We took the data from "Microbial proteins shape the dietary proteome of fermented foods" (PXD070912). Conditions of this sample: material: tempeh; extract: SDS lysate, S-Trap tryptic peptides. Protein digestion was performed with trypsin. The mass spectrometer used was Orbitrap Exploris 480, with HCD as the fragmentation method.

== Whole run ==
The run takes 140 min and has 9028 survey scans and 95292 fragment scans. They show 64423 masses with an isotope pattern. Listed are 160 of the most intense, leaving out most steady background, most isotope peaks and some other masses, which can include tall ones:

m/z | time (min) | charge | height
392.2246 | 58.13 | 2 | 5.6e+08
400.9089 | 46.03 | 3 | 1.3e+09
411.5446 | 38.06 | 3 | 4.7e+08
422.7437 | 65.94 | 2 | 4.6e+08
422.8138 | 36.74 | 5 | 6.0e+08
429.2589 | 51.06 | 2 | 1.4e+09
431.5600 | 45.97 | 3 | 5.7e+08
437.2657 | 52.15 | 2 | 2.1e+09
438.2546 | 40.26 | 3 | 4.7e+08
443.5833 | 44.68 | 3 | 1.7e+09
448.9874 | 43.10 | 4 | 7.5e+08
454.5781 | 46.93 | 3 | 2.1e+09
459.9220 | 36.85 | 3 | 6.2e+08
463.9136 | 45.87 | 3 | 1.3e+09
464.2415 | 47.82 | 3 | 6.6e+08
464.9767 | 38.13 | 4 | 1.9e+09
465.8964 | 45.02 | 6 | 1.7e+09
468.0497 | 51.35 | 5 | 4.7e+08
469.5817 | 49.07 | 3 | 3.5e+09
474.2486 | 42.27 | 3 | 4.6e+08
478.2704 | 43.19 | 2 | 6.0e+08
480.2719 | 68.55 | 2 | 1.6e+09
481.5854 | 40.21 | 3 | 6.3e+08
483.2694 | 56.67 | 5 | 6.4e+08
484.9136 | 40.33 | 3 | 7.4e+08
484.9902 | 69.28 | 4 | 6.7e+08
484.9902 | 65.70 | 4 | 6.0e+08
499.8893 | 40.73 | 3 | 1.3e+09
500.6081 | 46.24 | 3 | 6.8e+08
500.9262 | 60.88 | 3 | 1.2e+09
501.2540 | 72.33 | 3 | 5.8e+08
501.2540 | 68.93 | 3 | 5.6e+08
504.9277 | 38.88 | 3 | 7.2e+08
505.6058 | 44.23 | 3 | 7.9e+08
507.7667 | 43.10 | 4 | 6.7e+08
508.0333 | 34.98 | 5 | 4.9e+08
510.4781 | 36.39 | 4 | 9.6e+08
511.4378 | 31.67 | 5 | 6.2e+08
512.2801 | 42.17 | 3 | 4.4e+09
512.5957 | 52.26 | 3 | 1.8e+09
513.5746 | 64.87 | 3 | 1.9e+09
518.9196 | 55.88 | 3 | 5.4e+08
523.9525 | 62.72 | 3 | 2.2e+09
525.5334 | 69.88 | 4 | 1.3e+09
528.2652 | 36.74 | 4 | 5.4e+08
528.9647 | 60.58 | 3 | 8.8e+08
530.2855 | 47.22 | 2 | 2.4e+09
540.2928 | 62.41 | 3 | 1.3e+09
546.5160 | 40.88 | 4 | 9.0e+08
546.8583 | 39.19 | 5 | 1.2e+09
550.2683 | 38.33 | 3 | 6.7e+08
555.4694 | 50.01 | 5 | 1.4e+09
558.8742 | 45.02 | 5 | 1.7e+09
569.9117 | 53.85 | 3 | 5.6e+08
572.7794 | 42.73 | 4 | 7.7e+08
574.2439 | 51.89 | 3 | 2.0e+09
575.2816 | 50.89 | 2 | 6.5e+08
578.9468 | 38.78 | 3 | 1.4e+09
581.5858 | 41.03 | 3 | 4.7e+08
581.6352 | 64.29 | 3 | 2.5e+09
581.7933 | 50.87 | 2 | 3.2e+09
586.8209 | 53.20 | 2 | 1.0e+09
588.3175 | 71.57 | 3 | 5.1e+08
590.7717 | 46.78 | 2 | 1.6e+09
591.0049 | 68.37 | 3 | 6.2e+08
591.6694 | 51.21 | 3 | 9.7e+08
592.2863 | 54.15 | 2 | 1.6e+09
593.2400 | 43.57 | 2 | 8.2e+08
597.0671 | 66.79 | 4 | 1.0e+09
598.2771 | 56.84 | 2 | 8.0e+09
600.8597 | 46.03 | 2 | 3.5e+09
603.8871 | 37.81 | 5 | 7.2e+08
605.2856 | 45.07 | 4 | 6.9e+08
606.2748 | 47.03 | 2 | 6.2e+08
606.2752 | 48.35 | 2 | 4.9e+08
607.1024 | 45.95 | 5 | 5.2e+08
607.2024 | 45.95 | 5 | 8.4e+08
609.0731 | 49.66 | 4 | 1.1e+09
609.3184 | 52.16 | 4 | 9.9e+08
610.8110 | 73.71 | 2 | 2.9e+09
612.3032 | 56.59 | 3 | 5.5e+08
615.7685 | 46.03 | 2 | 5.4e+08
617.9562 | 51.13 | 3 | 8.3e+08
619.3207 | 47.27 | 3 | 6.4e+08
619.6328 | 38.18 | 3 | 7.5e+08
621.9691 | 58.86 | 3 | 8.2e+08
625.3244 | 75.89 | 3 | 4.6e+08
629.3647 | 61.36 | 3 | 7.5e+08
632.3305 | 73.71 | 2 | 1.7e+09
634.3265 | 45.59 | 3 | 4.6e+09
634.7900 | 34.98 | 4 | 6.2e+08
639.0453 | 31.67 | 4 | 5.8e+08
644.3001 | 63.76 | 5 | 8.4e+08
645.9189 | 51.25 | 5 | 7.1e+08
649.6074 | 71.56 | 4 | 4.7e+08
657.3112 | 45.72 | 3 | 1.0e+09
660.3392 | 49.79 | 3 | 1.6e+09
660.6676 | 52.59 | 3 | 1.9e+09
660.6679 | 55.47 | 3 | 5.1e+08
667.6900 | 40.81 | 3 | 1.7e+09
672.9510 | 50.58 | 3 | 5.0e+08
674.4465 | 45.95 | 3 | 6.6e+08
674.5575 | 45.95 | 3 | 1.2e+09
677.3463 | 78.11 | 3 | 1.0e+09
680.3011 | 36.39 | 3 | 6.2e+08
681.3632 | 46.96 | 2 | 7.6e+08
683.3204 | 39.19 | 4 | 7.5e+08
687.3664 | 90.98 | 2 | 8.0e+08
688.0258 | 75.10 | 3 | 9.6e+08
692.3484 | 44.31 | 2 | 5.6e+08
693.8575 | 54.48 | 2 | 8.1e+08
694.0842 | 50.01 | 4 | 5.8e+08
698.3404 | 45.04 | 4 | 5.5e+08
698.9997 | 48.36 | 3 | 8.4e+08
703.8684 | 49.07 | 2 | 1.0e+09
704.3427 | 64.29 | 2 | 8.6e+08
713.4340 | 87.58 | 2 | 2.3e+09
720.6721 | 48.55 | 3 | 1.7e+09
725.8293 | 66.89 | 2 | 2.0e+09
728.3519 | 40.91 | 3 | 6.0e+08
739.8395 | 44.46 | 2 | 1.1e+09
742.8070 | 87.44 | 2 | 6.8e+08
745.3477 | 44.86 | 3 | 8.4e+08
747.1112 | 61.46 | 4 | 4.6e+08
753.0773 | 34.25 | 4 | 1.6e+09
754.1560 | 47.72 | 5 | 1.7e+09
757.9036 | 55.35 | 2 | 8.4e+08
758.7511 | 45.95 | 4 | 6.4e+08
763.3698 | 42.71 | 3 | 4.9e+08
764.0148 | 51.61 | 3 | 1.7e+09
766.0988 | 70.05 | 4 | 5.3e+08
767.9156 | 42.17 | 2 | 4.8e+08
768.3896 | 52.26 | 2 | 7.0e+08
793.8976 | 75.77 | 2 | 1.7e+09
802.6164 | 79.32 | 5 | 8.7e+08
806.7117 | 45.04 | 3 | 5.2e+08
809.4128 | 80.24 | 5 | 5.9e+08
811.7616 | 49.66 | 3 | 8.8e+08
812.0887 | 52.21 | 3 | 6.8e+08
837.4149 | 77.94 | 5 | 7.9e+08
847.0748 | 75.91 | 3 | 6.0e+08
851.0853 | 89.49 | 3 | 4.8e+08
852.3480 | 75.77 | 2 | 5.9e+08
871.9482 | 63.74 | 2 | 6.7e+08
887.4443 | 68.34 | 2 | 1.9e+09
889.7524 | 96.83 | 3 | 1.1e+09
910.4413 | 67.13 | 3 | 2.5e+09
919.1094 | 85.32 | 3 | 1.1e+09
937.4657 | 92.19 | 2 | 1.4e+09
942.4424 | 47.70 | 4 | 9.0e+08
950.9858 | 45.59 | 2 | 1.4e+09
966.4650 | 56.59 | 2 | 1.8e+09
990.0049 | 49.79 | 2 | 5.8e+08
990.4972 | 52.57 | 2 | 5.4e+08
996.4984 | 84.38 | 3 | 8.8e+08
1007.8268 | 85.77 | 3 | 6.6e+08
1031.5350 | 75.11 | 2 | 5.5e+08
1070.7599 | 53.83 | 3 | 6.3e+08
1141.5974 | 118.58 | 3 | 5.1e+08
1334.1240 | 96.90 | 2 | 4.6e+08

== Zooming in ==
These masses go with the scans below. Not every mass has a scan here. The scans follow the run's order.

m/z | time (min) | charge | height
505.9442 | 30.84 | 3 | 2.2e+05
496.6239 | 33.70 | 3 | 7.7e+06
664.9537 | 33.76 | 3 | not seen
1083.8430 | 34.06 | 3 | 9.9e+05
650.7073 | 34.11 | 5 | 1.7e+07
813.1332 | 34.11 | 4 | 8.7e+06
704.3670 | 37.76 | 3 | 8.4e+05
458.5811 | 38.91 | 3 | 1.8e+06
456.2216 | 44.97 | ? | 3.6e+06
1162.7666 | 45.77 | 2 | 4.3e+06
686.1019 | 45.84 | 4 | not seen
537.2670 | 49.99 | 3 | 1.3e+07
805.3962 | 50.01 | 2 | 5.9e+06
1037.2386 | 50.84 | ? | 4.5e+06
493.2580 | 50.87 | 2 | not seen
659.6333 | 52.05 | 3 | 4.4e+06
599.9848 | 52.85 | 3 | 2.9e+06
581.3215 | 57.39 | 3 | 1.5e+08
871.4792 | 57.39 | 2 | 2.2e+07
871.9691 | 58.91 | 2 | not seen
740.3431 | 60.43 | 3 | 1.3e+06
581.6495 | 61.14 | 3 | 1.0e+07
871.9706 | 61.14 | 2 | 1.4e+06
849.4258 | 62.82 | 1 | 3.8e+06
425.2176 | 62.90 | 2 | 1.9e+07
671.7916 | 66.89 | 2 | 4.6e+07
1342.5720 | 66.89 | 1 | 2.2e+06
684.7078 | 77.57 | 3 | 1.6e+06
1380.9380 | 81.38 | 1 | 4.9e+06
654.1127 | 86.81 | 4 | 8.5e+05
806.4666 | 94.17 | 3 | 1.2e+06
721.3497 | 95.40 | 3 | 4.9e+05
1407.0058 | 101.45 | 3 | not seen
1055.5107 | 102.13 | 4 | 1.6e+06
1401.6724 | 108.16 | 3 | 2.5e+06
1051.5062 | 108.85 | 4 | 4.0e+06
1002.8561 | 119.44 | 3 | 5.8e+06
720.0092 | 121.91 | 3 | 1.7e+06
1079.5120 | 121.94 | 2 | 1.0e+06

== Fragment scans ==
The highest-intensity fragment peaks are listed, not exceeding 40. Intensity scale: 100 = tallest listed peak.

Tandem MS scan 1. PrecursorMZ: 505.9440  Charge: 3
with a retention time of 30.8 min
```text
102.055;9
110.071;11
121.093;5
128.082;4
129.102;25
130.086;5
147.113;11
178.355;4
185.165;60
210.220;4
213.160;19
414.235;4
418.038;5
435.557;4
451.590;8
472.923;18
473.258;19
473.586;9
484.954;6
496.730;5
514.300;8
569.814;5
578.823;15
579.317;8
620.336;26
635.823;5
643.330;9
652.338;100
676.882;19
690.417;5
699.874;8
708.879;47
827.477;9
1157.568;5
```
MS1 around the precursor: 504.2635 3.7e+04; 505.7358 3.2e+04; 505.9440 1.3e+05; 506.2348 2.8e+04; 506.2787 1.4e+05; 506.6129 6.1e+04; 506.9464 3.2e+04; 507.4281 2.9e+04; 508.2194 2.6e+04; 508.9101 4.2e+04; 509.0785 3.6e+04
Candidate: VLM[Oxidation]ESIHKSKAEK
Estimated probability: 99%
Identified fragments: 102.055 = immonium E, 110.071 = immonium H, 129.102 = y1-H2O, 130.086 = y1-NH3, 147.113 = y1, 185.165 = a2, 213.160 = b2, 472.923 = y12+++, 473.258 = y12+++ isotope, 514.300 = y9++, 569.814 = y10-H2O++, 578.823 = y10++, 620.336 = y11-CH4SO++, 643.330 = y11-H2O++, 652.338 = y11++, 676.882 = y12-CH4SO++, 690.417 = y6, 699.874 = y12-H2O++, 708.879 = y12++, 827.477 = y7

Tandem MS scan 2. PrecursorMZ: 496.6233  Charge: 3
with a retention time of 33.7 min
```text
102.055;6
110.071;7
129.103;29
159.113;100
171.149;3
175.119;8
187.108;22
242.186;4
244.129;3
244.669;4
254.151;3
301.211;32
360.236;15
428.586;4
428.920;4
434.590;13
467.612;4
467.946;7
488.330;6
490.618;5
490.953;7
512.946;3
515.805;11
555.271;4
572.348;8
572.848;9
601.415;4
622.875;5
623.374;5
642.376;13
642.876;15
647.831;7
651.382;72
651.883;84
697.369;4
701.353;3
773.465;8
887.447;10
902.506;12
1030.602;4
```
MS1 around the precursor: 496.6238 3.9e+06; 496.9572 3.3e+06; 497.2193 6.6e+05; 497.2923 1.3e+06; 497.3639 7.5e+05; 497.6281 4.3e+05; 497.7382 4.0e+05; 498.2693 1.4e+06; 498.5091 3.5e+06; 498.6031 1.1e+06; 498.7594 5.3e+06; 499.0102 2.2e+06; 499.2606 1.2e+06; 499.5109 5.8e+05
Candidate: SVGTLKEGDLKGKR
Estimated probability: 99%
Identified fragments: 102.055 = immonium E, 159.113 = a2, 175.119 = y1, 187.108 = b2, 242.186 = internal-LK, 244.129 = b3, 244.669 = y4++, 301.211 = y5++, 360.236 = y3, 434.590 = y12+++, 467.612 = y13+++, 467.946 = y13+++ isotope, 488.330 = y4, 490.618 = p-H2O+++, 490.953 = p-NH3+++, 515.805 = y9++, 572.348 = y10++, 572.848 = y10++ isotope, 601.415 = y5, 622.875 = y11++, 623.374 = y11++ isotope, 642.376 = y12-H2O++, 642.876 = y12-H2O++ isotope, 651.382 = y12++, 651.883 = y12++ isotope, 773.465 = y7, 887.447 = b9, 902.506 = y8, 1030.602 = y9

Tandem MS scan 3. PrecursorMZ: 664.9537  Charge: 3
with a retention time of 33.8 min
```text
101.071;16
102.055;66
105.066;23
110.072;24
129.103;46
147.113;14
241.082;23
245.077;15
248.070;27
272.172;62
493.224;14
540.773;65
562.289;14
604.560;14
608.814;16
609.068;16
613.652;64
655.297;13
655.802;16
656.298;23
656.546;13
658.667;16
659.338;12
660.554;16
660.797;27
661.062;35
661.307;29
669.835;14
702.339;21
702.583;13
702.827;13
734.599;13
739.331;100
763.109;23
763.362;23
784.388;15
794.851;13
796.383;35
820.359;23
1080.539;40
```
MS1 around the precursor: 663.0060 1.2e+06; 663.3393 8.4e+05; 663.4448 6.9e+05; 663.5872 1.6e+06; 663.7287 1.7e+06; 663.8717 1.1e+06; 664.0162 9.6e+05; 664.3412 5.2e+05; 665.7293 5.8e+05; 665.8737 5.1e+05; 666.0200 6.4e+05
Candidate: EEEQPQC[Carbamidomethyl]VETDKGC[Carbamidomethyl]QR
Estimated probability: 60%
Identified fragments: 101.071 = immonium Q, 102.055 = a1, 241.082 = b2-H2O, 739.331 = y12++, 763.362 = y6, 794.851 = y13-NH3++

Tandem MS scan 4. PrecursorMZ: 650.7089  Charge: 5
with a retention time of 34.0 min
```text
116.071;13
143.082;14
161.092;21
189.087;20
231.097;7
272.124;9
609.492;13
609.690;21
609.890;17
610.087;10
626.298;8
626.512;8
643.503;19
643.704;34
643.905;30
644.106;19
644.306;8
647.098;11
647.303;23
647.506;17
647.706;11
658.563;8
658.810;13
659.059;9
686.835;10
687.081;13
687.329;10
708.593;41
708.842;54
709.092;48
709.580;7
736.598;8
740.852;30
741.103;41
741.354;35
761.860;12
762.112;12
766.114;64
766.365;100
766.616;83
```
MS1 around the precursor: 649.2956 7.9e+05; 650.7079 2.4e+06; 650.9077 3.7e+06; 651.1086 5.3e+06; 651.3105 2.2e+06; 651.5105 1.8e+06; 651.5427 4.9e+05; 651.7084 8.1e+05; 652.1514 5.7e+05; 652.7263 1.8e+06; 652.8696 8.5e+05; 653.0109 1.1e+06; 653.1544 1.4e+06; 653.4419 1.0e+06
Candidate: STTESIQRGQGQQEQHEQGEKWEHGAQR
Estimated probability: 60%
Identified fragments: 161.092 = a2, 189.087 = b2, 272.124 = b3-H2O, 647.098 = p-H2O^5, 647.303 = p-NH3^5, 647.506 = p-NH3^5 isotope, 647.706 = p-NH3^5 2nd isotope

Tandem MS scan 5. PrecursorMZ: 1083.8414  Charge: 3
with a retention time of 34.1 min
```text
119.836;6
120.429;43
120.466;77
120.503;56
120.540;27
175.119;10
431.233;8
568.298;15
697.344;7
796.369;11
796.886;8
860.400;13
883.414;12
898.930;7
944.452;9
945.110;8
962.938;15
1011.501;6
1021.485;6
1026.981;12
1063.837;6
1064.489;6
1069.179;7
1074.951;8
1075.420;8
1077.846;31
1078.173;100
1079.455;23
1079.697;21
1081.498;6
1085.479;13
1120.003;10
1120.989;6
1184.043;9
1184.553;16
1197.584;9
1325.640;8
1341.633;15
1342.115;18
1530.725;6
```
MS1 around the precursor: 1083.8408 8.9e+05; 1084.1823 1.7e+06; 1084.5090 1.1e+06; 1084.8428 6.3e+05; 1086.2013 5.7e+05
Candidate: STTESIQRGQGQQEQHEQGEKWEHGAQR
Estimated probability: 90%
Identified fragments: 175.119 = y1, 431.233 = y4, 568.298 = y5, 697.344 = y6, 796.369 = y13++, 860.400 = y14++, 883.414 = y7, 962.938 = b17++, 1011.501 = y8, 1026.981 = b18++, 1077.846 = p-H2O+++, 1078.173 = p-NH3+++, 1081.498 = y18++, 1120.003 = b20++, 1184.043 = b21++, 1184.553 = b21++ isotope, 1197.584 = y10, 1325.640 = y11, 1341.633 = b23++, 1530.725 = b14

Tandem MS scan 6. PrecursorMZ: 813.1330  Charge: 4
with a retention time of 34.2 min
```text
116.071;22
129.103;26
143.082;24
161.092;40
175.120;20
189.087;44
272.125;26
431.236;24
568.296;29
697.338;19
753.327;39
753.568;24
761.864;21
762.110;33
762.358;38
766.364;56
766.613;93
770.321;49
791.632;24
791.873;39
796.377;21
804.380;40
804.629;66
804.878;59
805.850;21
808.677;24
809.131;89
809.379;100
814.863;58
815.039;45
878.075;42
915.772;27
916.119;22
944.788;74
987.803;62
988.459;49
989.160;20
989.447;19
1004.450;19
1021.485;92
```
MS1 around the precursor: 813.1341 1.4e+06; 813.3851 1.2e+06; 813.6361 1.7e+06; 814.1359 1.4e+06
The same neutral mass as scan 5, in a different charge state and at about the same time. Recurring here: that scan's y1, y4, y5, y6 and y13++.
Candidate: STTESIQRGQGQQEQHEQGEKWEHGAQR
Estimated probability: 60%
Identified fragments: 161.092 = a2, 175.120 = y1, 189.087 = b2, 272.125 = b3-H2O, 431.236 = y4, 568.296 = y5, 697.338 = y6, 796.377 = y13++

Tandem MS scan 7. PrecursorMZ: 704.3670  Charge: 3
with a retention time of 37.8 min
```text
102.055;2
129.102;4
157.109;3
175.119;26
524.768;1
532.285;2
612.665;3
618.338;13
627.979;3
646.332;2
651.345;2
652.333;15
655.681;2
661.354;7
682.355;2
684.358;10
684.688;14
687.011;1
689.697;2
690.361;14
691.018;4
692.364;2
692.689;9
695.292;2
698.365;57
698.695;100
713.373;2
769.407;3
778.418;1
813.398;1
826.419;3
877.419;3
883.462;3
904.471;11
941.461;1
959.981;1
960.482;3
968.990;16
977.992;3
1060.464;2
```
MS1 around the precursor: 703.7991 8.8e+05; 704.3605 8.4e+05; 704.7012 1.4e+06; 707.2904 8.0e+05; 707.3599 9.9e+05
Candidate: EEGQIPRPRPQHPERER
Estimated probability: 65%
Identified fragments: 102.055 = a1, 157.109 = y1-H2O, 175.119 = y1, 524.768 = y8++, 532.285 = b9++, 618.338 = y15+++, 651.345 = y10++, 661.354 = y16+++, 698.365 = p-H2O+++, 698.695 = p-NH3+++, 713.373 = b12++, 769.407 = y12-NH3++, 826.419 = b14++, 904.471 = b15++, 959.981 = b16-H2O++, 960.482 = b16-NH3++, 968.990 = b16++

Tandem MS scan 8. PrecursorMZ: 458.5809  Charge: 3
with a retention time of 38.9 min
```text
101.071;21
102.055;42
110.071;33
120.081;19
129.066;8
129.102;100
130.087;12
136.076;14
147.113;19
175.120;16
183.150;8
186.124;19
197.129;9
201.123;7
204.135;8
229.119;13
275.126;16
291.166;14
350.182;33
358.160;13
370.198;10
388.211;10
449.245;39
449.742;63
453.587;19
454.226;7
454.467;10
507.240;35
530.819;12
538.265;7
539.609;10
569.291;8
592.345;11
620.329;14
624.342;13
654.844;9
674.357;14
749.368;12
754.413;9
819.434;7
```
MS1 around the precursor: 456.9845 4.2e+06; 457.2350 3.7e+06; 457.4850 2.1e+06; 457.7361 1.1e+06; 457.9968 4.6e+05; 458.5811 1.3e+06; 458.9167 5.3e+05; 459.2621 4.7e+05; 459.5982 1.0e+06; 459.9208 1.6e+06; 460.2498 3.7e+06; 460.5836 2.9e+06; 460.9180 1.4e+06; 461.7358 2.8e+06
Candidate: GKPLTQEISESGK
Estimated probability: 99%
Identified fragments: 101.071 = immonium Q, 102.055 = immonium E, 129.102 = y1-H2O, 130.087 = y1-NH3, 147.113 = y1, 186.124 = b2, 204.135 = y2, 291.166 = y3, 507.240 = y5, 620.329 = y6, 749.368 = y7, 754.413 = b7

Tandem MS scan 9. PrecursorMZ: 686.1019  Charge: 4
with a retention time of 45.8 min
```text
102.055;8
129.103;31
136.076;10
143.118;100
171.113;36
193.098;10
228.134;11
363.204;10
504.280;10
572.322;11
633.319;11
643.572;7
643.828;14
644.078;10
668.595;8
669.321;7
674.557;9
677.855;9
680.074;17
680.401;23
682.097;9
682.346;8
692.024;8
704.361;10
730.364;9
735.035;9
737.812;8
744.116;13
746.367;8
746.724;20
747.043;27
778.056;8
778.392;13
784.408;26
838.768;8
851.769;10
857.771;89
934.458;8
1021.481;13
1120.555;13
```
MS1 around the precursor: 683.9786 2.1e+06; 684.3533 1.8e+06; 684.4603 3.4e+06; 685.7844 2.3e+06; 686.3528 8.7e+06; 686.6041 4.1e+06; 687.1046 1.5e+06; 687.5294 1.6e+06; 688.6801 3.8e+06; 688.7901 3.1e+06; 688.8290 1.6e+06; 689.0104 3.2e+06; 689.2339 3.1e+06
Candidate: AVGYLSGKTEETKEKVSETAEATANK
Estimated probability: 90%
Identified fragments: 102.055 = immonium E, 129.103 = y1-H2O, 136.076 = immonium Y, 143.118 = a2, 171.113 = b2, 228.134 = b3, 504.280 = b5, 633.319 = y6, 704.361 = y7, 746.724 = b21+++, 784.408 = y22+++, 838.768 = y23+++, 857.771 = y24+++, 934.458 = y9, 1021.481 = y10, 1120.555 = y11

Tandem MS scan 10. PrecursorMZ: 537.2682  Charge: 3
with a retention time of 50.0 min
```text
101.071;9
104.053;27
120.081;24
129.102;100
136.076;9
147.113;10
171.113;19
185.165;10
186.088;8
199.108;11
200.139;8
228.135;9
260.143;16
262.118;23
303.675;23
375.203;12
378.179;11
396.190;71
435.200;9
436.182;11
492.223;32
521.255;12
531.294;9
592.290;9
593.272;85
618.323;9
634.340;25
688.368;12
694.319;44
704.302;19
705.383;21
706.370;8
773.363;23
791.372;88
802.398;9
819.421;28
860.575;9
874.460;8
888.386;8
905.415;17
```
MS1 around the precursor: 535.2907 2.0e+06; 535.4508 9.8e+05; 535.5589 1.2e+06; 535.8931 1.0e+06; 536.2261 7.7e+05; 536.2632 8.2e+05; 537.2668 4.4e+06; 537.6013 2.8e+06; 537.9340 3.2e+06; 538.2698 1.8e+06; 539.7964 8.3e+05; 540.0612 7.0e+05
Candidate: MKFNIANPTTGC[Carbamidomethyl]QK
Estimated probability: 99%
Identified fragments: 101.071 = immonium Q, 104.053 = immonium M, 120.081 = immonium F, 129.102 = y1-H2O, 147.113 = y1, 171.113 = internal-PT-CO, 186.088 = internal-AN, 199.108 = internal-PT, 200.139 = internal-NI-CO, 228.135 = internal-NI, 260.143 = b2, 262.118 = internal-FN, 375.203 = internal-FNI, 396.190 = y7++, 435.200 = y3, 492.223 = y4, 521.255 = b4, 593.272 = y5, 634.340 = b5, 694.319 = y6, 773.363 = y7-H2O, 791.372 = y7, 802.398 = b7-NH3, 819.421 = b7, 888.386 = y8-NH3, 905.415 = y8

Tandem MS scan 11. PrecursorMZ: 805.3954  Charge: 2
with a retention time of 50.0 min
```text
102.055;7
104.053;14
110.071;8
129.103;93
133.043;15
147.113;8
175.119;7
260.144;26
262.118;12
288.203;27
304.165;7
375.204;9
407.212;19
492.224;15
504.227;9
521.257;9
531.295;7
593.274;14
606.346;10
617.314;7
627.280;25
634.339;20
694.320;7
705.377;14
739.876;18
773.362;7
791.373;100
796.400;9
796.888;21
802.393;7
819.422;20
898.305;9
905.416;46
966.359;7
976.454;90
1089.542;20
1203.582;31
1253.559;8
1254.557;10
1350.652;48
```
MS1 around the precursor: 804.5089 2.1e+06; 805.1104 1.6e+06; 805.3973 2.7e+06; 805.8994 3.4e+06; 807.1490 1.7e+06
Same neutral mass as scan 10, at another charge and at about the same time. Shared peaks include that scan's b5, b7, y1, y4, y5, y6, y7 and y8.
Candidate: MKFNIANPTTGC[Carbamidomethyl]QK
Estimated probability: 99%
Identified fragments: 104.053 = immonium M, 129.103 = y1-H2O, 133.043 = immonium C(cam), 147.113 = y1, 260.144 = b2, 262.118 = internal-FN, 375.204 = internal-FNI, 407.212 = b3, 492.224 = y4, 504.227 = b4-NH3, 521.257 = b4, 593.274 = y5, 606.346 = a5, 617.314 = b5-NH3, 634.339 = b5, 694.320 = y6, 705.377 = b6, 739.876 = y13++, 773.362 = y7-H2O, 791.373 = y7, 796.888 = p-NH3++, 802.393 = b7-NH3, 819.422 = b7, 905.416 = y8, 976.454 = y9, 1089.542 = y10, 1203.582 = y11, 1350.652 = y12

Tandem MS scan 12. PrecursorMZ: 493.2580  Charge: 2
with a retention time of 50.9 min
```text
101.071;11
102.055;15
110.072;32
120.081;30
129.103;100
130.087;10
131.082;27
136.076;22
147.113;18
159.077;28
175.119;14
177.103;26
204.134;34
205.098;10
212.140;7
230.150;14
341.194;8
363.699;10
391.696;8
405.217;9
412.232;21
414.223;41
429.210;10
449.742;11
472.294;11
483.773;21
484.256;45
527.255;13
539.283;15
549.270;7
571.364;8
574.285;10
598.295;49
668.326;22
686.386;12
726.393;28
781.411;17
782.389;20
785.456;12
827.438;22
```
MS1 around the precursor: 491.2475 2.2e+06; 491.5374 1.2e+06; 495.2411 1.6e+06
Candidate: SATKADAHGK
Estimated probability: 99%
Identified fragments: 110.072 = immonium H, 129.103 = y1-H2O, 130.087 = y1-NH3, 131.082 = a2, 147.113 = y1, 159.077 = b2, 204.134 = y2, 212.140 = internal-TK-H2O, 230.150 = internal-TK, 341.194 = y3, 363.699 = y7++, 391.696 = b8++, 405.217 = y8-H2O++, 412.232 = y4, 414.223 = y8++, 449.742 = y9++, 484.256 = p-H2O++, 527.255 = y5, 574.285 = b6, 598.295 = y6, 726.393 = y7, 827.438 = y8

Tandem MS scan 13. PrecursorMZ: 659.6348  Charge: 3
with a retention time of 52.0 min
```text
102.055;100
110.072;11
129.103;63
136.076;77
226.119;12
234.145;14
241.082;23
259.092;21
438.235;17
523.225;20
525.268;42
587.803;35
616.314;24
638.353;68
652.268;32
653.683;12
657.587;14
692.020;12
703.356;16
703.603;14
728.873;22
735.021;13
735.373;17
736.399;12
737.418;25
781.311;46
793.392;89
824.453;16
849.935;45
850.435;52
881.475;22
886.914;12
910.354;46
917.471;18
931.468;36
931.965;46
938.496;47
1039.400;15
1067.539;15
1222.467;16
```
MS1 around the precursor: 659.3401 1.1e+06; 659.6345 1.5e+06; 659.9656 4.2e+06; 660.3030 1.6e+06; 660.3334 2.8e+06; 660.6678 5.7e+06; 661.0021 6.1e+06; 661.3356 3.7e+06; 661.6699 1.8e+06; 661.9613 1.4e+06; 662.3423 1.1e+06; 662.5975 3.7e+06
Candidate: HQQEEEEEGGSVLSGFSK
Estimated probability: 99%
Identified fragments: 102.055 = immonium E, 110.072 = immonium H, 129.103 = y1-H2O, 234.145 = y2, 438.235 = y4, 523.225 = b4, 525.268 = y5, 638.353 = y6, 652.268 = b5, 737.418 = y7, 781.311 = b6, 824.453 = y8, 881.475 = y9, 910.354 = b7, 938.496 = y10, 1039.400 = b8, 1067.539 = y11, 1222.467 = b11-H2O

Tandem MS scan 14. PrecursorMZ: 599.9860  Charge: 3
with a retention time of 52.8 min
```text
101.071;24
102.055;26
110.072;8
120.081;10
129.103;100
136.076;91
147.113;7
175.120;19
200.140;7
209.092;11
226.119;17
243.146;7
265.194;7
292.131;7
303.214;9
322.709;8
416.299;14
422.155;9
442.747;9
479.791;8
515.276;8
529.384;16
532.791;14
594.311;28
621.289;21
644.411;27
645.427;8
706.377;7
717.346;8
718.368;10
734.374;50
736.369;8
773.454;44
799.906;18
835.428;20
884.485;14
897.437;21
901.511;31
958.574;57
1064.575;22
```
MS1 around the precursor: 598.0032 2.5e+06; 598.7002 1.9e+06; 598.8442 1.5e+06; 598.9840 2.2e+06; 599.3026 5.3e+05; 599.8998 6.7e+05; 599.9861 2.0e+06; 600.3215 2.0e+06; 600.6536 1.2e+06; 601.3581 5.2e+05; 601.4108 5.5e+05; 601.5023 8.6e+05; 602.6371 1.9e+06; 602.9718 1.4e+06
Candidate: KAYEEIYQEDLIKR
Estimated probability: 99%
Identified fragments: 101.071 = immonium Q, 102.055 = immonium E, 136.076 = immonium Y, 175.120 = y1, 200.140 = b2, 265.194 = y4++, 292.131 = internal-YQ, 303.214 = y2, 322.709 = y5++, 416.299 = y3, 422.155 = internal-YEE, 442.747 = y7-NH3++, 529.384 = y4, 532.791 = y8++, 594.311 = p-NH3+++, 621.289 = b5, 644.411 = y5, 706.377 = a6, 717.346 = b6-NH3, 734.374 = b6, 773.454 = y6, 799.906 = y12++, 835.428 = y13++, 884.485 = y7-NH3, 897.437 = b7, 901.511 = y7, 1064.575 = y8

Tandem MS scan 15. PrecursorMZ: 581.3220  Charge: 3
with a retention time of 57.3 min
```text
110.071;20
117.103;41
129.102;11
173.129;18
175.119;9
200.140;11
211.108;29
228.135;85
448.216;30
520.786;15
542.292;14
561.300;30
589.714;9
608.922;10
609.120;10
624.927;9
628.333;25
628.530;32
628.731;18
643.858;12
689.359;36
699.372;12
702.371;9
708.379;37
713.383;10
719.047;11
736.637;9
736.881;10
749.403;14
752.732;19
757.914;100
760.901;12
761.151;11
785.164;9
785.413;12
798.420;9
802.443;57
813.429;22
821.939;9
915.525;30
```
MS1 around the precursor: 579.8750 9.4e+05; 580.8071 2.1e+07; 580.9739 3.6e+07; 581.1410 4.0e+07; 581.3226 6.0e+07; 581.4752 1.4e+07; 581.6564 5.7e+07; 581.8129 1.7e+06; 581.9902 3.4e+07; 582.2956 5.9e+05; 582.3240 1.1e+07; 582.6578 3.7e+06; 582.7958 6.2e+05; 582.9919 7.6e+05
Candidate: VQVEENKILQISGER
Estimated probability: 99%
Identified fragments: 175.119 = y1, 200.140 = a2, 211.108 = b2-NH3, 228.135 = b2, 448.216 = y4, 561.300 = y5, 643.858 = y11++, 689.359 = y6, 699.372 = y12-H2O++, 708.379 = y12++, 749.403 = y13-NH3++, 757.914 = y13++, 785.413 = y7-NH3, 802.443 = y7, 813.429 = y14-NH3++, 821.939 = y14++, 915.525 = y8

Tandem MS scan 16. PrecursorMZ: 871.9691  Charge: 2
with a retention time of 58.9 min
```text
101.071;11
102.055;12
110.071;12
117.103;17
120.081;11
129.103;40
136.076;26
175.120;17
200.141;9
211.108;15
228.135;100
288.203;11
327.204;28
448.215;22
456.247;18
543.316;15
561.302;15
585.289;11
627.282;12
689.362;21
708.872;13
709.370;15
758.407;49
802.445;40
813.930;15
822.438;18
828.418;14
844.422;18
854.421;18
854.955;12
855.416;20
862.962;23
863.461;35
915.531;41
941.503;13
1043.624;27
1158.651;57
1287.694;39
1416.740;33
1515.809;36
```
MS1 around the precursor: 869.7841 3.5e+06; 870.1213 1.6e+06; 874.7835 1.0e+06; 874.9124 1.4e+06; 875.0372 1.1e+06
Relative to scan 15, this peptide measures about 0.98 Da heavier. The peaks in common include that scan's b2, y1, y4, y5, y6, y7 and y8. Shifted by that mass, divided by the ion's charge: scan 15's y12++ to 708.872, y13++ to 758.407, y14++ to 822.438.
Candidate: VQVEEN[Deamidated]KILQISGER
Estimated probability: 99%
Identified fragments: 101.071 = immonium Q, 102.055 = immonium E, 175.120 = y1, 200.141 = a2, 211.108 = b2-NH3, 228.135 = b2, 327.204 = b3, 448.215 = y4, 456.247 = b4, 561.302 = y5, 585.289 = b5, 689.362 = y6, 708.872 = y12++, 709.370 = y12++ isotope, 758.407 = y13++, 802.445 = y7, 813.930 = y14-NH3++, 822.438 = y14++, 828.418 = b7, 862.962 = p-H2O++, 863.461 = p-NH3++, 915.531 = y8, 941.503 = b8, 1043.624 = y9, 1158.651 = y10, 1287.694 = y11, 1416.740 = y12, 1515.809 = y13

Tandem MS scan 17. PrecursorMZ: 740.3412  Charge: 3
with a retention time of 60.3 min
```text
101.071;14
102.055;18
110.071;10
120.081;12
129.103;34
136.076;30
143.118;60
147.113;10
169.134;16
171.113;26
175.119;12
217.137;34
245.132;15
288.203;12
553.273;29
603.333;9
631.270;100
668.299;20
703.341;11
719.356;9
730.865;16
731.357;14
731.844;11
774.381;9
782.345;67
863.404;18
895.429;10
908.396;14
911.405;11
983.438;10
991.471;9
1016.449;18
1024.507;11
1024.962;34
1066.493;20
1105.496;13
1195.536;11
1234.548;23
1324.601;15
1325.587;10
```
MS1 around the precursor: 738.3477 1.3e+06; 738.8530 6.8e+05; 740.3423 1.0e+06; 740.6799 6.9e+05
Candidate: AVSELC[Carbamidomethyl]HNIEGNINDGSFSR
Estimated probability: 90%
Identified fragments: 102.055 = immonium E, 110.071 = immonium H, 120.081 = immonium F, 143.118 = a2, 171.113 = b2, 175.119 = y1, 553.273 = y5, 668.299 = y6, 782.345 = y7, 895.429 = y8, 911.405 = b8, 991.471 = y9-H2O, 1016.449 = y18-NH3++, 1024.962 = y18++, 1066.493 = y10, 1195.536 = y11, 1324.601 = b12

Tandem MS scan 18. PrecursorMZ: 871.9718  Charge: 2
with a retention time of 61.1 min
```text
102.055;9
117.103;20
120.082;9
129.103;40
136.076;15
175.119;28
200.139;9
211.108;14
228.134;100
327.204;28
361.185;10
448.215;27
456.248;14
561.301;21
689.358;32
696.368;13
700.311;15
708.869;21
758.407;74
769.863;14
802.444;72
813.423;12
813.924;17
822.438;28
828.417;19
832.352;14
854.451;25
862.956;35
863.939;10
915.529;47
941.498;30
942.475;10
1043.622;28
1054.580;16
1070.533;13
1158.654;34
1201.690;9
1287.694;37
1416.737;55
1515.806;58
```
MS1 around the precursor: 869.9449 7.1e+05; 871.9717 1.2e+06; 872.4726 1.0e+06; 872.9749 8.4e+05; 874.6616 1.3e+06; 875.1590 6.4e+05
The same precursor as scan 16, but 2 min later. Shared peaks include that scan's y9, y10, y11, y12, y12++, y13, y13++ and y14++.
Candidate: VQVEEN[Deamidated]KILQISGER
Estimated probability: 99%
Identified fragments: 102.055 = immonium E, 175.119 = y1, 200.139 = a2, 211.108 = b2-NH3, 228.134 = b2, 327.204 = b3, 361.185 = y3, 448.215 = y4, 456.248 = b4, 561.301 = y5, 689.358 = y6, 700.311 = b6, 708.869 = y12++, 758.407 = y13++, 802.444 = y7, 813.423 = y14-H2O++, 813.924 = y14-NH3++, 822.438 = y14++, 828.417 = b7, 862.956 = p-H2O++, 915.529 = y8, 941.498 = b8, 1043.622 = y9, 1054.580 = b9, 1158.654 = y10, 1287.694 = y11, 1416.737 = y12, 1515.806 = y13

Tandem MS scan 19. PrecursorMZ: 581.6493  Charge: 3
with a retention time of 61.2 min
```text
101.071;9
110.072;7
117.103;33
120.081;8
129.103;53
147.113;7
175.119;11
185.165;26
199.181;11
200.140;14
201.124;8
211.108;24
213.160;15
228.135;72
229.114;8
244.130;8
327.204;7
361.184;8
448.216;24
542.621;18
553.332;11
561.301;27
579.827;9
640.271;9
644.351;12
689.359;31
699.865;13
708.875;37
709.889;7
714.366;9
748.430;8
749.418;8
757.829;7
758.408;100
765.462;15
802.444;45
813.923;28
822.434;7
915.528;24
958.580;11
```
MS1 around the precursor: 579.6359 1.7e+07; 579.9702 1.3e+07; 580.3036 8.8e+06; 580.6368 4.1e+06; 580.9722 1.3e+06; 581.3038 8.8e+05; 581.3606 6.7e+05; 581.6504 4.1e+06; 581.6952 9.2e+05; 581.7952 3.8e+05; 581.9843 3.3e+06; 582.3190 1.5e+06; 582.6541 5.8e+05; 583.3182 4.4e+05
Same neutral mass as scan 16, in a different charge state, but 2 min later. The peaks in common include scan 16's y4, y5, y6, y7, y8, y12++, y13++ and y14++.
Candidate: VQVEEN[Deamidated]KILQISGER
Estimated probability: 99%
Identified fragments: 101.071 = immonium Q, 175.119 = y1, 200.140 = a2, 201.124 = internal-IS, 211.108 = b2-NH3, 228.135 = b2, 244.130 = internal-N[Deamidated]K, 327.204 = b3, 361.184 = y3, 448.216 = y4, 561.301 = y5, 579.827 = y10++, 644.351 = y11++, 689.359 = y6, 699.865 = y12-H2O++, 708.875 = y12++, 758.408 = y13++, 802.444 = y7, 813.923 = y14-NH3++, 822.434 = y14++, 915.528 = y8

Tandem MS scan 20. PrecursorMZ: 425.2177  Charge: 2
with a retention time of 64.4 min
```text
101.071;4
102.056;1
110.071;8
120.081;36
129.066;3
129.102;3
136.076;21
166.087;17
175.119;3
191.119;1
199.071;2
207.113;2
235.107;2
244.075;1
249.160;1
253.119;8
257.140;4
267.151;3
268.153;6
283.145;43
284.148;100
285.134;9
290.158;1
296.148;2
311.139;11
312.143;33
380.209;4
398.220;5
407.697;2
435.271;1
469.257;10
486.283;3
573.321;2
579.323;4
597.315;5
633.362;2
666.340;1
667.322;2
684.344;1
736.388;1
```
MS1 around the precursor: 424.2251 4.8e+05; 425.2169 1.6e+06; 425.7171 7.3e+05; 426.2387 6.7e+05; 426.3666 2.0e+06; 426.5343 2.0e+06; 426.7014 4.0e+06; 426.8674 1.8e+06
Candidate: HFLAQSF
Estimated probability: 98%
Identified fragments: 101.071 = immonium Q, 110.071 = immonium H, 120.081 = immonium F, 166.087 = y1, 235.107 = y2-H2O, 253.119 = y2, 257.140 = a2, 285.134 = b2, 290.158 = b5-H2O++, 380.209 = b3-H2O, 398.220 = b3, 469.257 = b4, 597.315 = b5, 666.340 = b6-H2O, 667.322 = b6-NH3, 684.344 = b6

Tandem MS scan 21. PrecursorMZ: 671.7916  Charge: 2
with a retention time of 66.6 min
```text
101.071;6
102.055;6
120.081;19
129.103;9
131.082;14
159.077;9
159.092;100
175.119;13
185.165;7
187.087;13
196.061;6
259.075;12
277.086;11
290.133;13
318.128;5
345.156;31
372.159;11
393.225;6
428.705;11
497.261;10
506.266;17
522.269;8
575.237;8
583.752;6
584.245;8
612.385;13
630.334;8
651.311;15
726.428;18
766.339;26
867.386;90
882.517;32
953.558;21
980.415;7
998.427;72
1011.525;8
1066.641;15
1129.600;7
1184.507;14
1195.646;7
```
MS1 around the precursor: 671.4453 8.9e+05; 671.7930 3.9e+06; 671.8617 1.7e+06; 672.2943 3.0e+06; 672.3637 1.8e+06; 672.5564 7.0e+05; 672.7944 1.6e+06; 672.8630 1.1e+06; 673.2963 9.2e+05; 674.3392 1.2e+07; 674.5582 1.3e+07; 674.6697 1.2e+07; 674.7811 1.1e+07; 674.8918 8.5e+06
Candidate: SAWMTDEEFAR
Estimated probability: 99%
Identified fragments: 102.055 = immonium E, 120.081 = immonium F, 131.082 = a2, 159.077 = b2, 159.092 = immonium W, 175.119 = y1, 290.133 = internal-WM-CO, 318.128 = internal-WM, 345.156 = b3, 393.225 = y3, 522.269 = y4, 583.752 = y9-H2O++, 584.245 = y9-NH3++, 651.311 = y5, 766.339 = y6, 867.386 = y7, 980.415 = y8-H2O, 998.427 = y8, 1184.507 = y9
Probably co-isolated: EM[Oxidation]LAGVNPNLIR, 2+, precursor 671.86. Ions: 277.086 = b2, 612.385 = y5, 726.428 = y6, 882.517 = y8, 953.558 = y9, 1066.641 = y10

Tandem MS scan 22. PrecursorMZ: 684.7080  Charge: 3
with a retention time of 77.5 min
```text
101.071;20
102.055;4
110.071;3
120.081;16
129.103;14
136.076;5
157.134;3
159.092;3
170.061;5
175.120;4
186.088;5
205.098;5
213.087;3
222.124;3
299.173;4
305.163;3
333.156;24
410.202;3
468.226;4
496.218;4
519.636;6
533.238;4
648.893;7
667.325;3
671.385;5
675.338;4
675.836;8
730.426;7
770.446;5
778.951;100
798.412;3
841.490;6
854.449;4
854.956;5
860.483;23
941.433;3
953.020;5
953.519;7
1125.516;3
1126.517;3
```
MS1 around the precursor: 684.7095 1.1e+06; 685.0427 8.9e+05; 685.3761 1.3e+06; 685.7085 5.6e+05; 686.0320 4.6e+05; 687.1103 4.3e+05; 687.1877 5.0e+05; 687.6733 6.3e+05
Candidate: FGQYPYGGLILNRPTLSR
Estimated probability: 80%
Not ruled out: FGQYPYGGLILNRPTISR - 10%
Identified fragments (top candidate): 101.071 = immonium Q, 120.081 = immonium F, 136.076 = immonium Y, 175.120 = y1, 186.088 = internal-GQ, 205.098 = b2, 305.163 = a3, 333.156 = b3, 468.226 = a4, 496.218 = b4, 648.893 = y12++, 730.426 = y13++, 778.951 = y14++, 860.483 = y15++, 953.020 = y17++, 953.519 = y17++ isotope

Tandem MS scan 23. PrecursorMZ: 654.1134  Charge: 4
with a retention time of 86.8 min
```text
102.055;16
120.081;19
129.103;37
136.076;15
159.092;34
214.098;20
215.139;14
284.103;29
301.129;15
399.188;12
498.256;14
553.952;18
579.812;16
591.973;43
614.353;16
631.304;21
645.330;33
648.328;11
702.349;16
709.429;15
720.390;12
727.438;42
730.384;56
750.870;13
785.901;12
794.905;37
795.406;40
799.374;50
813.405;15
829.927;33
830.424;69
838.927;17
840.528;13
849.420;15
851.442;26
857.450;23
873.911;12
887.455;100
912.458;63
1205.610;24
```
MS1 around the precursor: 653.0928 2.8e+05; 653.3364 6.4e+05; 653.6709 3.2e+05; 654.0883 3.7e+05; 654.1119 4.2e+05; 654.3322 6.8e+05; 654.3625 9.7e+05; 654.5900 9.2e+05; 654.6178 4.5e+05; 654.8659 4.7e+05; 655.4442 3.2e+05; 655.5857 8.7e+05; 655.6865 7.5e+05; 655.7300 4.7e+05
Candidate: EKGVSLLLPSDVVIADKFAPDANSK
Estimated probability: 90%
Identified fragments: 102.055 = a1, 120.081 = immonium F, 129.103 = y1-H2O, 399.188 = internal-PSDV, 498.256 = internal-PSDVV, 591.973 = y17+++, 614.353 = b6, 631.304 = y6, 702.349 = y7, 709.429 = b7-H2O, 727.438 = b7, 795.406 = y15++, 829.927 = y16-H2O++, 830.424 = y16-NH3++, 838.927 = y16++, 840.528 = b8, 849.420 = y8, 887.455 = y17++

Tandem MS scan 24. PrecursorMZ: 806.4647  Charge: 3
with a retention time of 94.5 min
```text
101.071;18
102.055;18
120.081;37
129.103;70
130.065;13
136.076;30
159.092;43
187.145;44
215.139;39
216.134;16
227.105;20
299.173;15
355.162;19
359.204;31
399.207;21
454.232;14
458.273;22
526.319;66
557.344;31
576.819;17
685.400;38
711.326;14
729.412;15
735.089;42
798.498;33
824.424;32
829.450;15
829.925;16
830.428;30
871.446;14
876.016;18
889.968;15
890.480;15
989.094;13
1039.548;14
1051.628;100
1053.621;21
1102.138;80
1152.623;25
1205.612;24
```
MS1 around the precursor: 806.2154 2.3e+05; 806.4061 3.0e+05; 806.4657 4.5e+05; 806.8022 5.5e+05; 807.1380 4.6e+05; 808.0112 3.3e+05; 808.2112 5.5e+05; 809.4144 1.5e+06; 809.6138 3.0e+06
Candidate: LTPEQVEQISKLPGVLQVVPSR
Estimated probability: 90%
Identified fragments: 101.071 = immonium Q, 102.055 = immonium E, 187.145 = a2, 215.139 = b2, 216.134 = internal-SK, 227.105 = internal-PE, 355.162 = internal-PEQ, 359.204 = y3, 454.232 = internal-PEQV, 458.273 = y4, 526.319 = y10++, 557.344 = y5, 685.400 = y6, 735.089 = y20+++, 989.094 = y18++, 1051.628 = y10, 1102.138 = y20++

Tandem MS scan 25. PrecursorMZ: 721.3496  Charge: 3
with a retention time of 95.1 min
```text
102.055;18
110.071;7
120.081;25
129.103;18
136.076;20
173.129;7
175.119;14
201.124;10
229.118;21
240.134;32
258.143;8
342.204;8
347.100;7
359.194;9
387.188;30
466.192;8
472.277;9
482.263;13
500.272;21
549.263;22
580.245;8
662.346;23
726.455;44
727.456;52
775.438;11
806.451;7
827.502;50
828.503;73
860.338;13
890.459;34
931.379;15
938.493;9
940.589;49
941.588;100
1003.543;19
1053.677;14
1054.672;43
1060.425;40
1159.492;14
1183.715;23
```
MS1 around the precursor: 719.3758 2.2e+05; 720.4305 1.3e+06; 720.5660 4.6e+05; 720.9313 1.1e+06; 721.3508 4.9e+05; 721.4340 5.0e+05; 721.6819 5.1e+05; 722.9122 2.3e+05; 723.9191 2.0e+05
Candidate: HYEVDTDAEVLDLLDTASR
Estimated probability: 99%
Identified fragments: 102.055 = immonium E, 110.071 = immonium H, 136.076 = immonium Y, 175.119 = y1, 342.204 = internal-EVL, 466.192 = b8++, 549.263 = y5, 580.245 = b10++, 662.346 = y6, 775.438 = y7, 860.338 = b7, 890.459 = y8, 931.379 = b8, 1003.543 = y9, 1060.425 = b9, 1159.492 = b10

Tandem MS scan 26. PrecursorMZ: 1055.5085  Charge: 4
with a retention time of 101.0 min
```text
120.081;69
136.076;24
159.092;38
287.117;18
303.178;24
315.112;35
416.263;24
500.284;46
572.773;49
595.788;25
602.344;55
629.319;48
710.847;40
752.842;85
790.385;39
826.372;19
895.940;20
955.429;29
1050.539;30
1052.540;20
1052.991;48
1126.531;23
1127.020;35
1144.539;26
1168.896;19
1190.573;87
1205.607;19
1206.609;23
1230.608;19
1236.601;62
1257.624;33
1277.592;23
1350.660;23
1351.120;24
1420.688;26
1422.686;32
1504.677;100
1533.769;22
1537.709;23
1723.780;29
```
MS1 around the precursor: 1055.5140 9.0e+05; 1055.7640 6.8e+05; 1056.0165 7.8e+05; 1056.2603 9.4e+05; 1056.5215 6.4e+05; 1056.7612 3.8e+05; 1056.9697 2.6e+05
Candidate: RPSYTNAPQEIYIQQGSGIFGM[Oxidation]IFPGC[Carbamidomethyl]PSTFEEPQQK
Estimated probability: 90%
Identified fragments: 120.081 = immonium F, 136.076 = immonium Y, 315.112 = internal-PGC[Carbamidomethyl], 500.284 = y4, 572.773 = b10++, 595.788 = y10++, 710.847 = b12++, 752.842 = y13++, 790.385 = b7, 826.372 = y14++, 1126.531 = b10-H2O, 1144.539 = b10, 1190.573 = y10, 1257.624 = b11, 1420.688 = b12, 1504.677 = y13, 1533.769 = b13
Probably co-isolated: NSWGEDWGEDGYIWIQR, 2+, precursor 1055.97. Ions: 303.178 = y2, 416.263 = y3, 602.344 = y4, 1050.539 = y8, 1236.601 = y10, 1422.686 = y11, 1537.709 = y12, 1723.780 = y14

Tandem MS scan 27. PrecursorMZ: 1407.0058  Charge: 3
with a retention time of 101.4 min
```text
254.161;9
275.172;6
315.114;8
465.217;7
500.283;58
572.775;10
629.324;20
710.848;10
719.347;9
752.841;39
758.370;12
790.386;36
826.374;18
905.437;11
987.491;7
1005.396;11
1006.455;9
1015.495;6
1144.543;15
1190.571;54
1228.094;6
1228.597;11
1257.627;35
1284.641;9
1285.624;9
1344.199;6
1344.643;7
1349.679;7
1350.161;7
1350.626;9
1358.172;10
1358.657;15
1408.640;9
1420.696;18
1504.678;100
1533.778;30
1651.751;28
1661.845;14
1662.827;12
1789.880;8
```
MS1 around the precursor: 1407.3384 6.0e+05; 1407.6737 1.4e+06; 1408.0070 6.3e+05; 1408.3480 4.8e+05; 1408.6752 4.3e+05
The same neutral mass as scan 26, at another charge and at about the same time. The peaks in common include scan 26's b12, b12++, b13, y4, y10, y13, y13++ and y14++.
Candidate: RPSYTNAPQEIYIQQGSGIFGM[Oxidation]IFPGC[Carbamidomethyl]PSTFEEPQQK
Estimated probability: 99%
Identified fragments: 254.161 = b2, 275.172 = y2, 315.114 = internal-PGC[Carbamidomethyl], 465.217 = internal-IFGM[Oxidation], 500.283 = y4, 572.775 = b10++, 629.324 = y5, 710.848 = b12++, 719.347 = b6, 752.841 = y13++, 758.370 = y6, 790.386 = b7, 826.374 = y14++, 905.437 = y7, 1015.495 = b9, 1144.543 = b10, 1190.571 = y10, 1228.094 = b22++, 1228.597 = b22++ isotope, 1257.627 = b11, 1284.641 = b23++, 1358.172 = b24++, 1420.696 = b12, 1504.678 = y13, 1533.778 = b13, 1651.751 = y14, 1661.845 = b14, 1789.880 = b15

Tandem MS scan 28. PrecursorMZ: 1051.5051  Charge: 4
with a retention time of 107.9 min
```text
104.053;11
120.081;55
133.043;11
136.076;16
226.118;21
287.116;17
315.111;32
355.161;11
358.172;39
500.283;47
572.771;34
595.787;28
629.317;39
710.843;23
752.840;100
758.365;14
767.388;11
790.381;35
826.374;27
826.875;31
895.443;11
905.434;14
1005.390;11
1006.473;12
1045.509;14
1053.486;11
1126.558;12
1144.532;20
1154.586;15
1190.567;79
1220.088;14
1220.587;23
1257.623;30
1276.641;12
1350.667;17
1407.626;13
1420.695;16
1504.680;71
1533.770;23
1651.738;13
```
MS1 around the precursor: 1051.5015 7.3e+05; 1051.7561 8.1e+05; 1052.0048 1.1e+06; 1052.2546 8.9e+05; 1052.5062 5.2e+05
Relative to scan 27, this peptide measures about 16.00 Da lighter. Shared peaks include scan 27's y5, y6, y7, y10, y13, y13++, y14 and y14++. Moved by the same mass, divided by the ion's charge: scan 27's b22++ to 1220.088, b23++ to 1276.641.
Candidate: RPSYTNAPQEIYIQQGSGIFGMIFPGC[Carbamidomethyl]PSTFEEPQQK
Estimated probability: 90%
Identified fragments: 104.053 = immonium M, 120.081 = immonium F, 133.043 = immonium C(cam), 136.076 = immonium Y, 226.118 = internal-PQ, 315.111 = internal-PGC[Carbamidomethyl], 355.161 = internal-PQE, 500.283 = y4, 572.771 = b10++, 595.787 = y10++, 629.317 = y5, 710.843 = b12++, 752.840 = y13++, 758.365 = y6, 767.388 = b13++, 790.381 = b7, 826.374 = y14++, 826.875 = y14++ isotope, 895.443 = b15++, 905.434 = y7, 1006.473 = y8, 1144.532 = b10, 1154.586 = b21++, 1190.567 = y10, 1220.088 = b22++, 1220.587 = b22++ isotope, 1257.623 = b11, 1276.641 = b23++, 1407.626 = y12, 1420.695 = b12, 1504.680 = y13, 1533.770 = b13, 1651.738 = y14

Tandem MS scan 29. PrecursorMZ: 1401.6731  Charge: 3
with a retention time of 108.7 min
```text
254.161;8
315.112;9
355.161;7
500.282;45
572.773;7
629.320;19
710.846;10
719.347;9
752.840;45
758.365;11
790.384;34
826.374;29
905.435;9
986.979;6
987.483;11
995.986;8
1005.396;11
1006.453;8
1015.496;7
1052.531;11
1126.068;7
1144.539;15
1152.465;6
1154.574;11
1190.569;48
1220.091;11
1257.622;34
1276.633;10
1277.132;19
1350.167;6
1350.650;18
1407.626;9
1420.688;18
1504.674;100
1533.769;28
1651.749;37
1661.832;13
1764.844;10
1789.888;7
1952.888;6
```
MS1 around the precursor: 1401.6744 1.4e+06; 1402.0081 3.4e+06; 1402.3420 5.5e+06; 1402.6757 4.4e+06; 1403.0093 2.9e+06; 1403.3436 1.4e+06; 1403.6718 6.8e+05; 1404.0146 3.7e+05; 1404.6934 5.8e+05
The same neutral mass as scan 28, in a different charge state. Shared peaks include scan 28's y6, y7, y10, y12, y13, y13++, y14 and y14++.
Candidate: RPSYTNAPQEIYIQQGSGIFGMIFPGC[Carbamidomethyl]PSTFEEPQQK
Estimated probability: 99%
Identified fragments: 254.161 = b2, 315.112 = internal-PGC[Carbamidomethyl], 355.161 = internal-PQE, 500.282 = y4, 572.773 = b10++, 629.320 = y5, 710.846 = b12++, 719.347 = b6, 752.840 = y13++, 758.365 = y6, 790.384 = b7, 826.374 = y14++, 905.435 = y7, 986.979 = b18-H2O++, 987.483 = b18-H2O++ isotope, 995.986 = b18++, 1015.496 = b9, 1052.531 = b19++, 1126.068 = b20++, 1144.539 = b10, 1154.574 = b21++, 1190.569 = y10, 1220.091 = b22++, 1257.622 = b11, 1276.633 = b23++, 1277.132 = b23++ isotope, 1350.167 = b24++, 1407.626 = y12, 1420.688 = b12, 1504.674 = y13, 1533.769 = b13, 1651.749 = y14, 1661.832 = b14, 1789.888 = b15, 1952.888 = y17

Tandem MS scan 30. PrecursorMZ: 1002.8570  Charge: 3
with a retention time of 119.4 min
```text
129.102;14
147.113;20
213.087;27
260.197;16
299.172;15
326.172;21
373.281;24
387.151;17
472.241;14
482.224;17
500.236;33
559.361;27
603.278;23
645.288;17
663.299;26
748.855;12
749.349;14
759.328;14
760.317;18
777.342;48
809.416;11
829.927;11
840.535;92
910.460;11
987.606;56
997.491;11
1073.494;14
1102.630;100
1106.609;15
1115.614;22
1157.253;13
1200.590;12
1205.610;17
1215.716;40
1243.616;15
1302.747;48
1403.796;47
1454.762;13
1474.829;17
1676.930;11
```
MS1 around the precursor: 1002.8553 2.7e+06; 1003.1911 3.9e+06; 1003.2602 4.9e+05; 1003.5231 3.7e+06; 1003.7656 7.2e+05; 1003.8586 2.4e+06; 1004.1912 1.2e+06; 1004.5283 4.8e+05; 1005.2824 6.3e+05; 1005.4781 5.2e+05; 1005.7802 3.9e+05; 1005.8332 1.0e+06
Candidate: not identified

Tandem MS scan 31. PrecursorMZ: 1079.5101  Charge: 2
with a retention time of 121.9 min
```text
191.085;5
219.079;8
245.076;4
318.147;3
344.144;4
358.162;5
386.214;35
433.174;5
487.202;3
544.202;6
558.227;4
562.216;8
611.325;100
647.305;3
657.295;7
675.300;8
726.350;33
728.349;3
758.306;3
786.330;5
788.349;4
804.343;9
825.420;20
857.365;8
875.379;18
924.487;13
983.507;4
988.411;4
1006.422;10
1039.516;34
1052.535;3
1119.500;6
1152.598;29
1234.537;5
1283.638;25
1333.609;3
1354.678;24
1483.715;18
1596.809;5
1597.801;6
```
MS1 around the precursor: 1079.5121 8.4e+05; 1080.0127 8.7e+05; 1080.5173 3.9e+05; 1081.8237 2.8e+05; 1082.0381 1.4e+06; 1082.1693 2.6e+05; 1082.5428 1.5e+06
Candidate: SMVDELEAMLDVVDPQPGGR
Estimated probability: 99%
Identified fragments: 191.085 = a2, 219.079 = b2, 245.076 = internal-DE, 318.147 = b3, 344.144 = internal-VDE, 358.162 = internal-DEL, 386.214 = y4, 433.174 = b4, 487.202 = internal-DELE, 544.202 = b5-H2O, 562.216 = b5, 611.325 = y6, 647.305 = a6, 657.295 = b6-H2O, 675.300 = b6, 726.350 = y7, 786.330 = b7-H2O, 804.343 = b7, 825.420 = y8, 857.365 = b8-H2O, 875.379 = b8, 924.487 = y9, 988.411 = b9-H2O, 1006.422 = b9, 1039.516 = y10, 1119.500 = b10, 1152.598 = y11, 1234.537 = b11, 1283.638 = y12, 1333.609 = b12, 1354.678 = y13, 1483.715 = y14, 1596.809 = y15, 1597.801 = y15 isotope

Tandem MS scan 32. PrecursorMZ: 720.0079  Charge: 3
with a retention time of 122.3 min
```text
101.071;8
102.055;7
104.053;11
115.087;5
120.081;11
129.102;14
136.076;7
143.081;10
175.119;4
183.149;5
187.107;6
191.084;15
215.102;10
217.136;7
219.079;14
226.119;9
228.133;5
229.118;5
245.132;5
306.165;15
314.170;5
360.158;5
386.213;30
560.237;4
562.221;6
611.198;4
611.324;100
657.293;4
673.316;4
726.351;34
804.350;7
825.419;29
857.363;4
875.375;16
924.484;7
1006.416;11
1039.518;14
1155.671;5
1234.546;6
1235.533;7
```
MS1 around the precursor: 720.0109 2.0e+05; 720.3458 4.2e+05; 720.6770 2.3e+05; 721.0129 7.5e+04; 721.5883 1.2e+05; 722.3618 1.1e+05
The same neutral mass as scan 31, in a different charge state and at about the same time. The peaks in common include that scan's b9, b11, y4, y6, y7, y8, y9 and y10.
Candidate: SMVDELEAMLDVVDPQPGGR
Estimated probability: 99%
Identified fragments: 101.071 = immonium Q, 102.055 = immonium E, 104.053 = immonium M, 175.119 = y1, 187.107 = internal-VD-CO, 191.084 = a2, 215.102 = internal-VD, 217.136 = internal-ML-CO, 219.079 = b2, 226.119 = internal-PQ, 229.118 = internal-LD, 245.132 = internal-ML, 306.165 = y6++, 314.170 = internal-LEA, 360.158 = internal-MLD, 386.213 = y4, 562.221 = b5, 611.324 = y6, 657.293 = b6-H2O, 726.351 = y7, 804.350 = b7, 825.419 = y8, 857.363 = b8-H2O, 875.375 = b8, 924.484 = y9, 1006.416 = b9, 1039.518 = y10, 1234.546 = b11

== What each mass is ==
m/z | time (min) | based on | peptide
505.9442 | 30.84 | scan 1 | VLM[Oxidation]ESIHKSKAEK
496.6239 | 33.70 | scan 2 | SVGTLKEGDLKGKR
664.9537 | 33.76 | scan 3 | EEEQPQC[Carbamidomethyl]VETDKGC[Carbamidomethyl]QR (uncertain)
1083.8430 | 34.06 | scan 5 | STTESIQRGQGQQEQHEQGEKWEHGAQR
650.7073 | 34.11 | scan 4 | STTESIQRGQGQQEQHEQGEKWEHGAQR (uncertain)
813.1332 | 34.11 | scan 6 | STTESIQRGQGQQEQHEQGEKWEHGAQR (uncertain)
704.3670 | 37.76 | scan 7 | EEGQIPRPRPQHPERER (uncertain)
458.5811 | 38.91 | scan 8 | GKPLTQEISESGK
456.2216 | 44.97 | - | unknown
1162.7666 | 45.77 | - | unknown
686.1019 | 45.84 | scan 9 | AVGYLSGKTEETKEKVSETAEATANK
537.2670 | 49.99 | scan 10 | MKFNIANPTTGC[Carbamidomethyl]QK
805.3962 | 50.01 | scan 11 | MKFNIANPTTGC[Carbamidomethyl]QK
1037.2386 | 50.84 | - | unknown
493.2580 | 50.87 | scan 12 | SATKADAHGK
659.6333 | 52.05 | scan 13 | HQQEEEEEGGSVLSGFSK
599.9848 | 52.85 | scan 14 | KAYEEIYQEDLIKR
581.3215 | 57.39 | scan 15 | VQVEENKILQISGER
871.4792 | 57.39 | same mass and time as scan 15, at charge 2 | VQVEENKILQISGER
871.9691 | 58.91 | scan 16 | VQVEEN[Deamidated]KILQISGER
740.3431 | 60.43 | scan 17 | AVSELC[Carbamidomethyl]HNIEGNINDGSFSR
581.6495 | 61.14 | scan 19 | VQVEEN[Deamidated]KILQISGER
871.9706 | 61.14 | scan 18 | VQVEEN[Deamidated]KILQISGER
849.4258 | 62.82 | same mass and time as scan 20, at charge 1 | HFLAQSF
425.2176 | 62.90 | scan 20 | HFLAQSF
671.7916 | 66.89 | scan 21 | SAWMTDEEFAR
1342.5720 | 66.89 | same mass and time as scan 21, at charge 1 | SAWMTDEEFAR
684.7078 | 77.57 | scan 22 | FGQYPYGGLILNRPTLSR (I or L uncertain)
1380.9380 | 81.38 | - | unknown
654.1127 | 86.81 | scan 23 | EKGVSLLLPSDVVIADKFAPDANSK
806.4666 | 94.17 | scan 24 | LTPEQVEQISKLPGVLQVVPSR
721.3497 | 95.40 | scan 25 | HYEVDTDAEVLDLLDTASR
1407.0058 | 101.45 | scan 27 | RPSYTNAPQEIYIQQGSGIFGM[Oxidation]IFPGC[Carbamidomethyl]PSTFEEPQQK
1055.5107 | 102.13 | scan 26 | RPSYTNAPQEIYIQQGSGIFGM[Oxidation]IFPGC[Carbamidomethyl]PSTFEEPQQK
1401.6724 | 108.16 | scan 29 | RPSYTNAPQEIYIQQGSGIFGMIFPGC[Carbamidomethyl]PSTFEEPQQK
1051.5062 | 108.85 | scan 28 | RPSYTNAPQEIYIQQGSGIFGMIFPGC[Carbamidomethyl]PSTFEEPQQK
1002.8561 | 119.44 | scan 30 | unknown
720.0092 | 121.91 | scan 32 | SMVDELEAMLDVVDPQPGGR
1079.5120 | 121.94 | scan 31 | SMVDELEAMLDVVDPQPGGR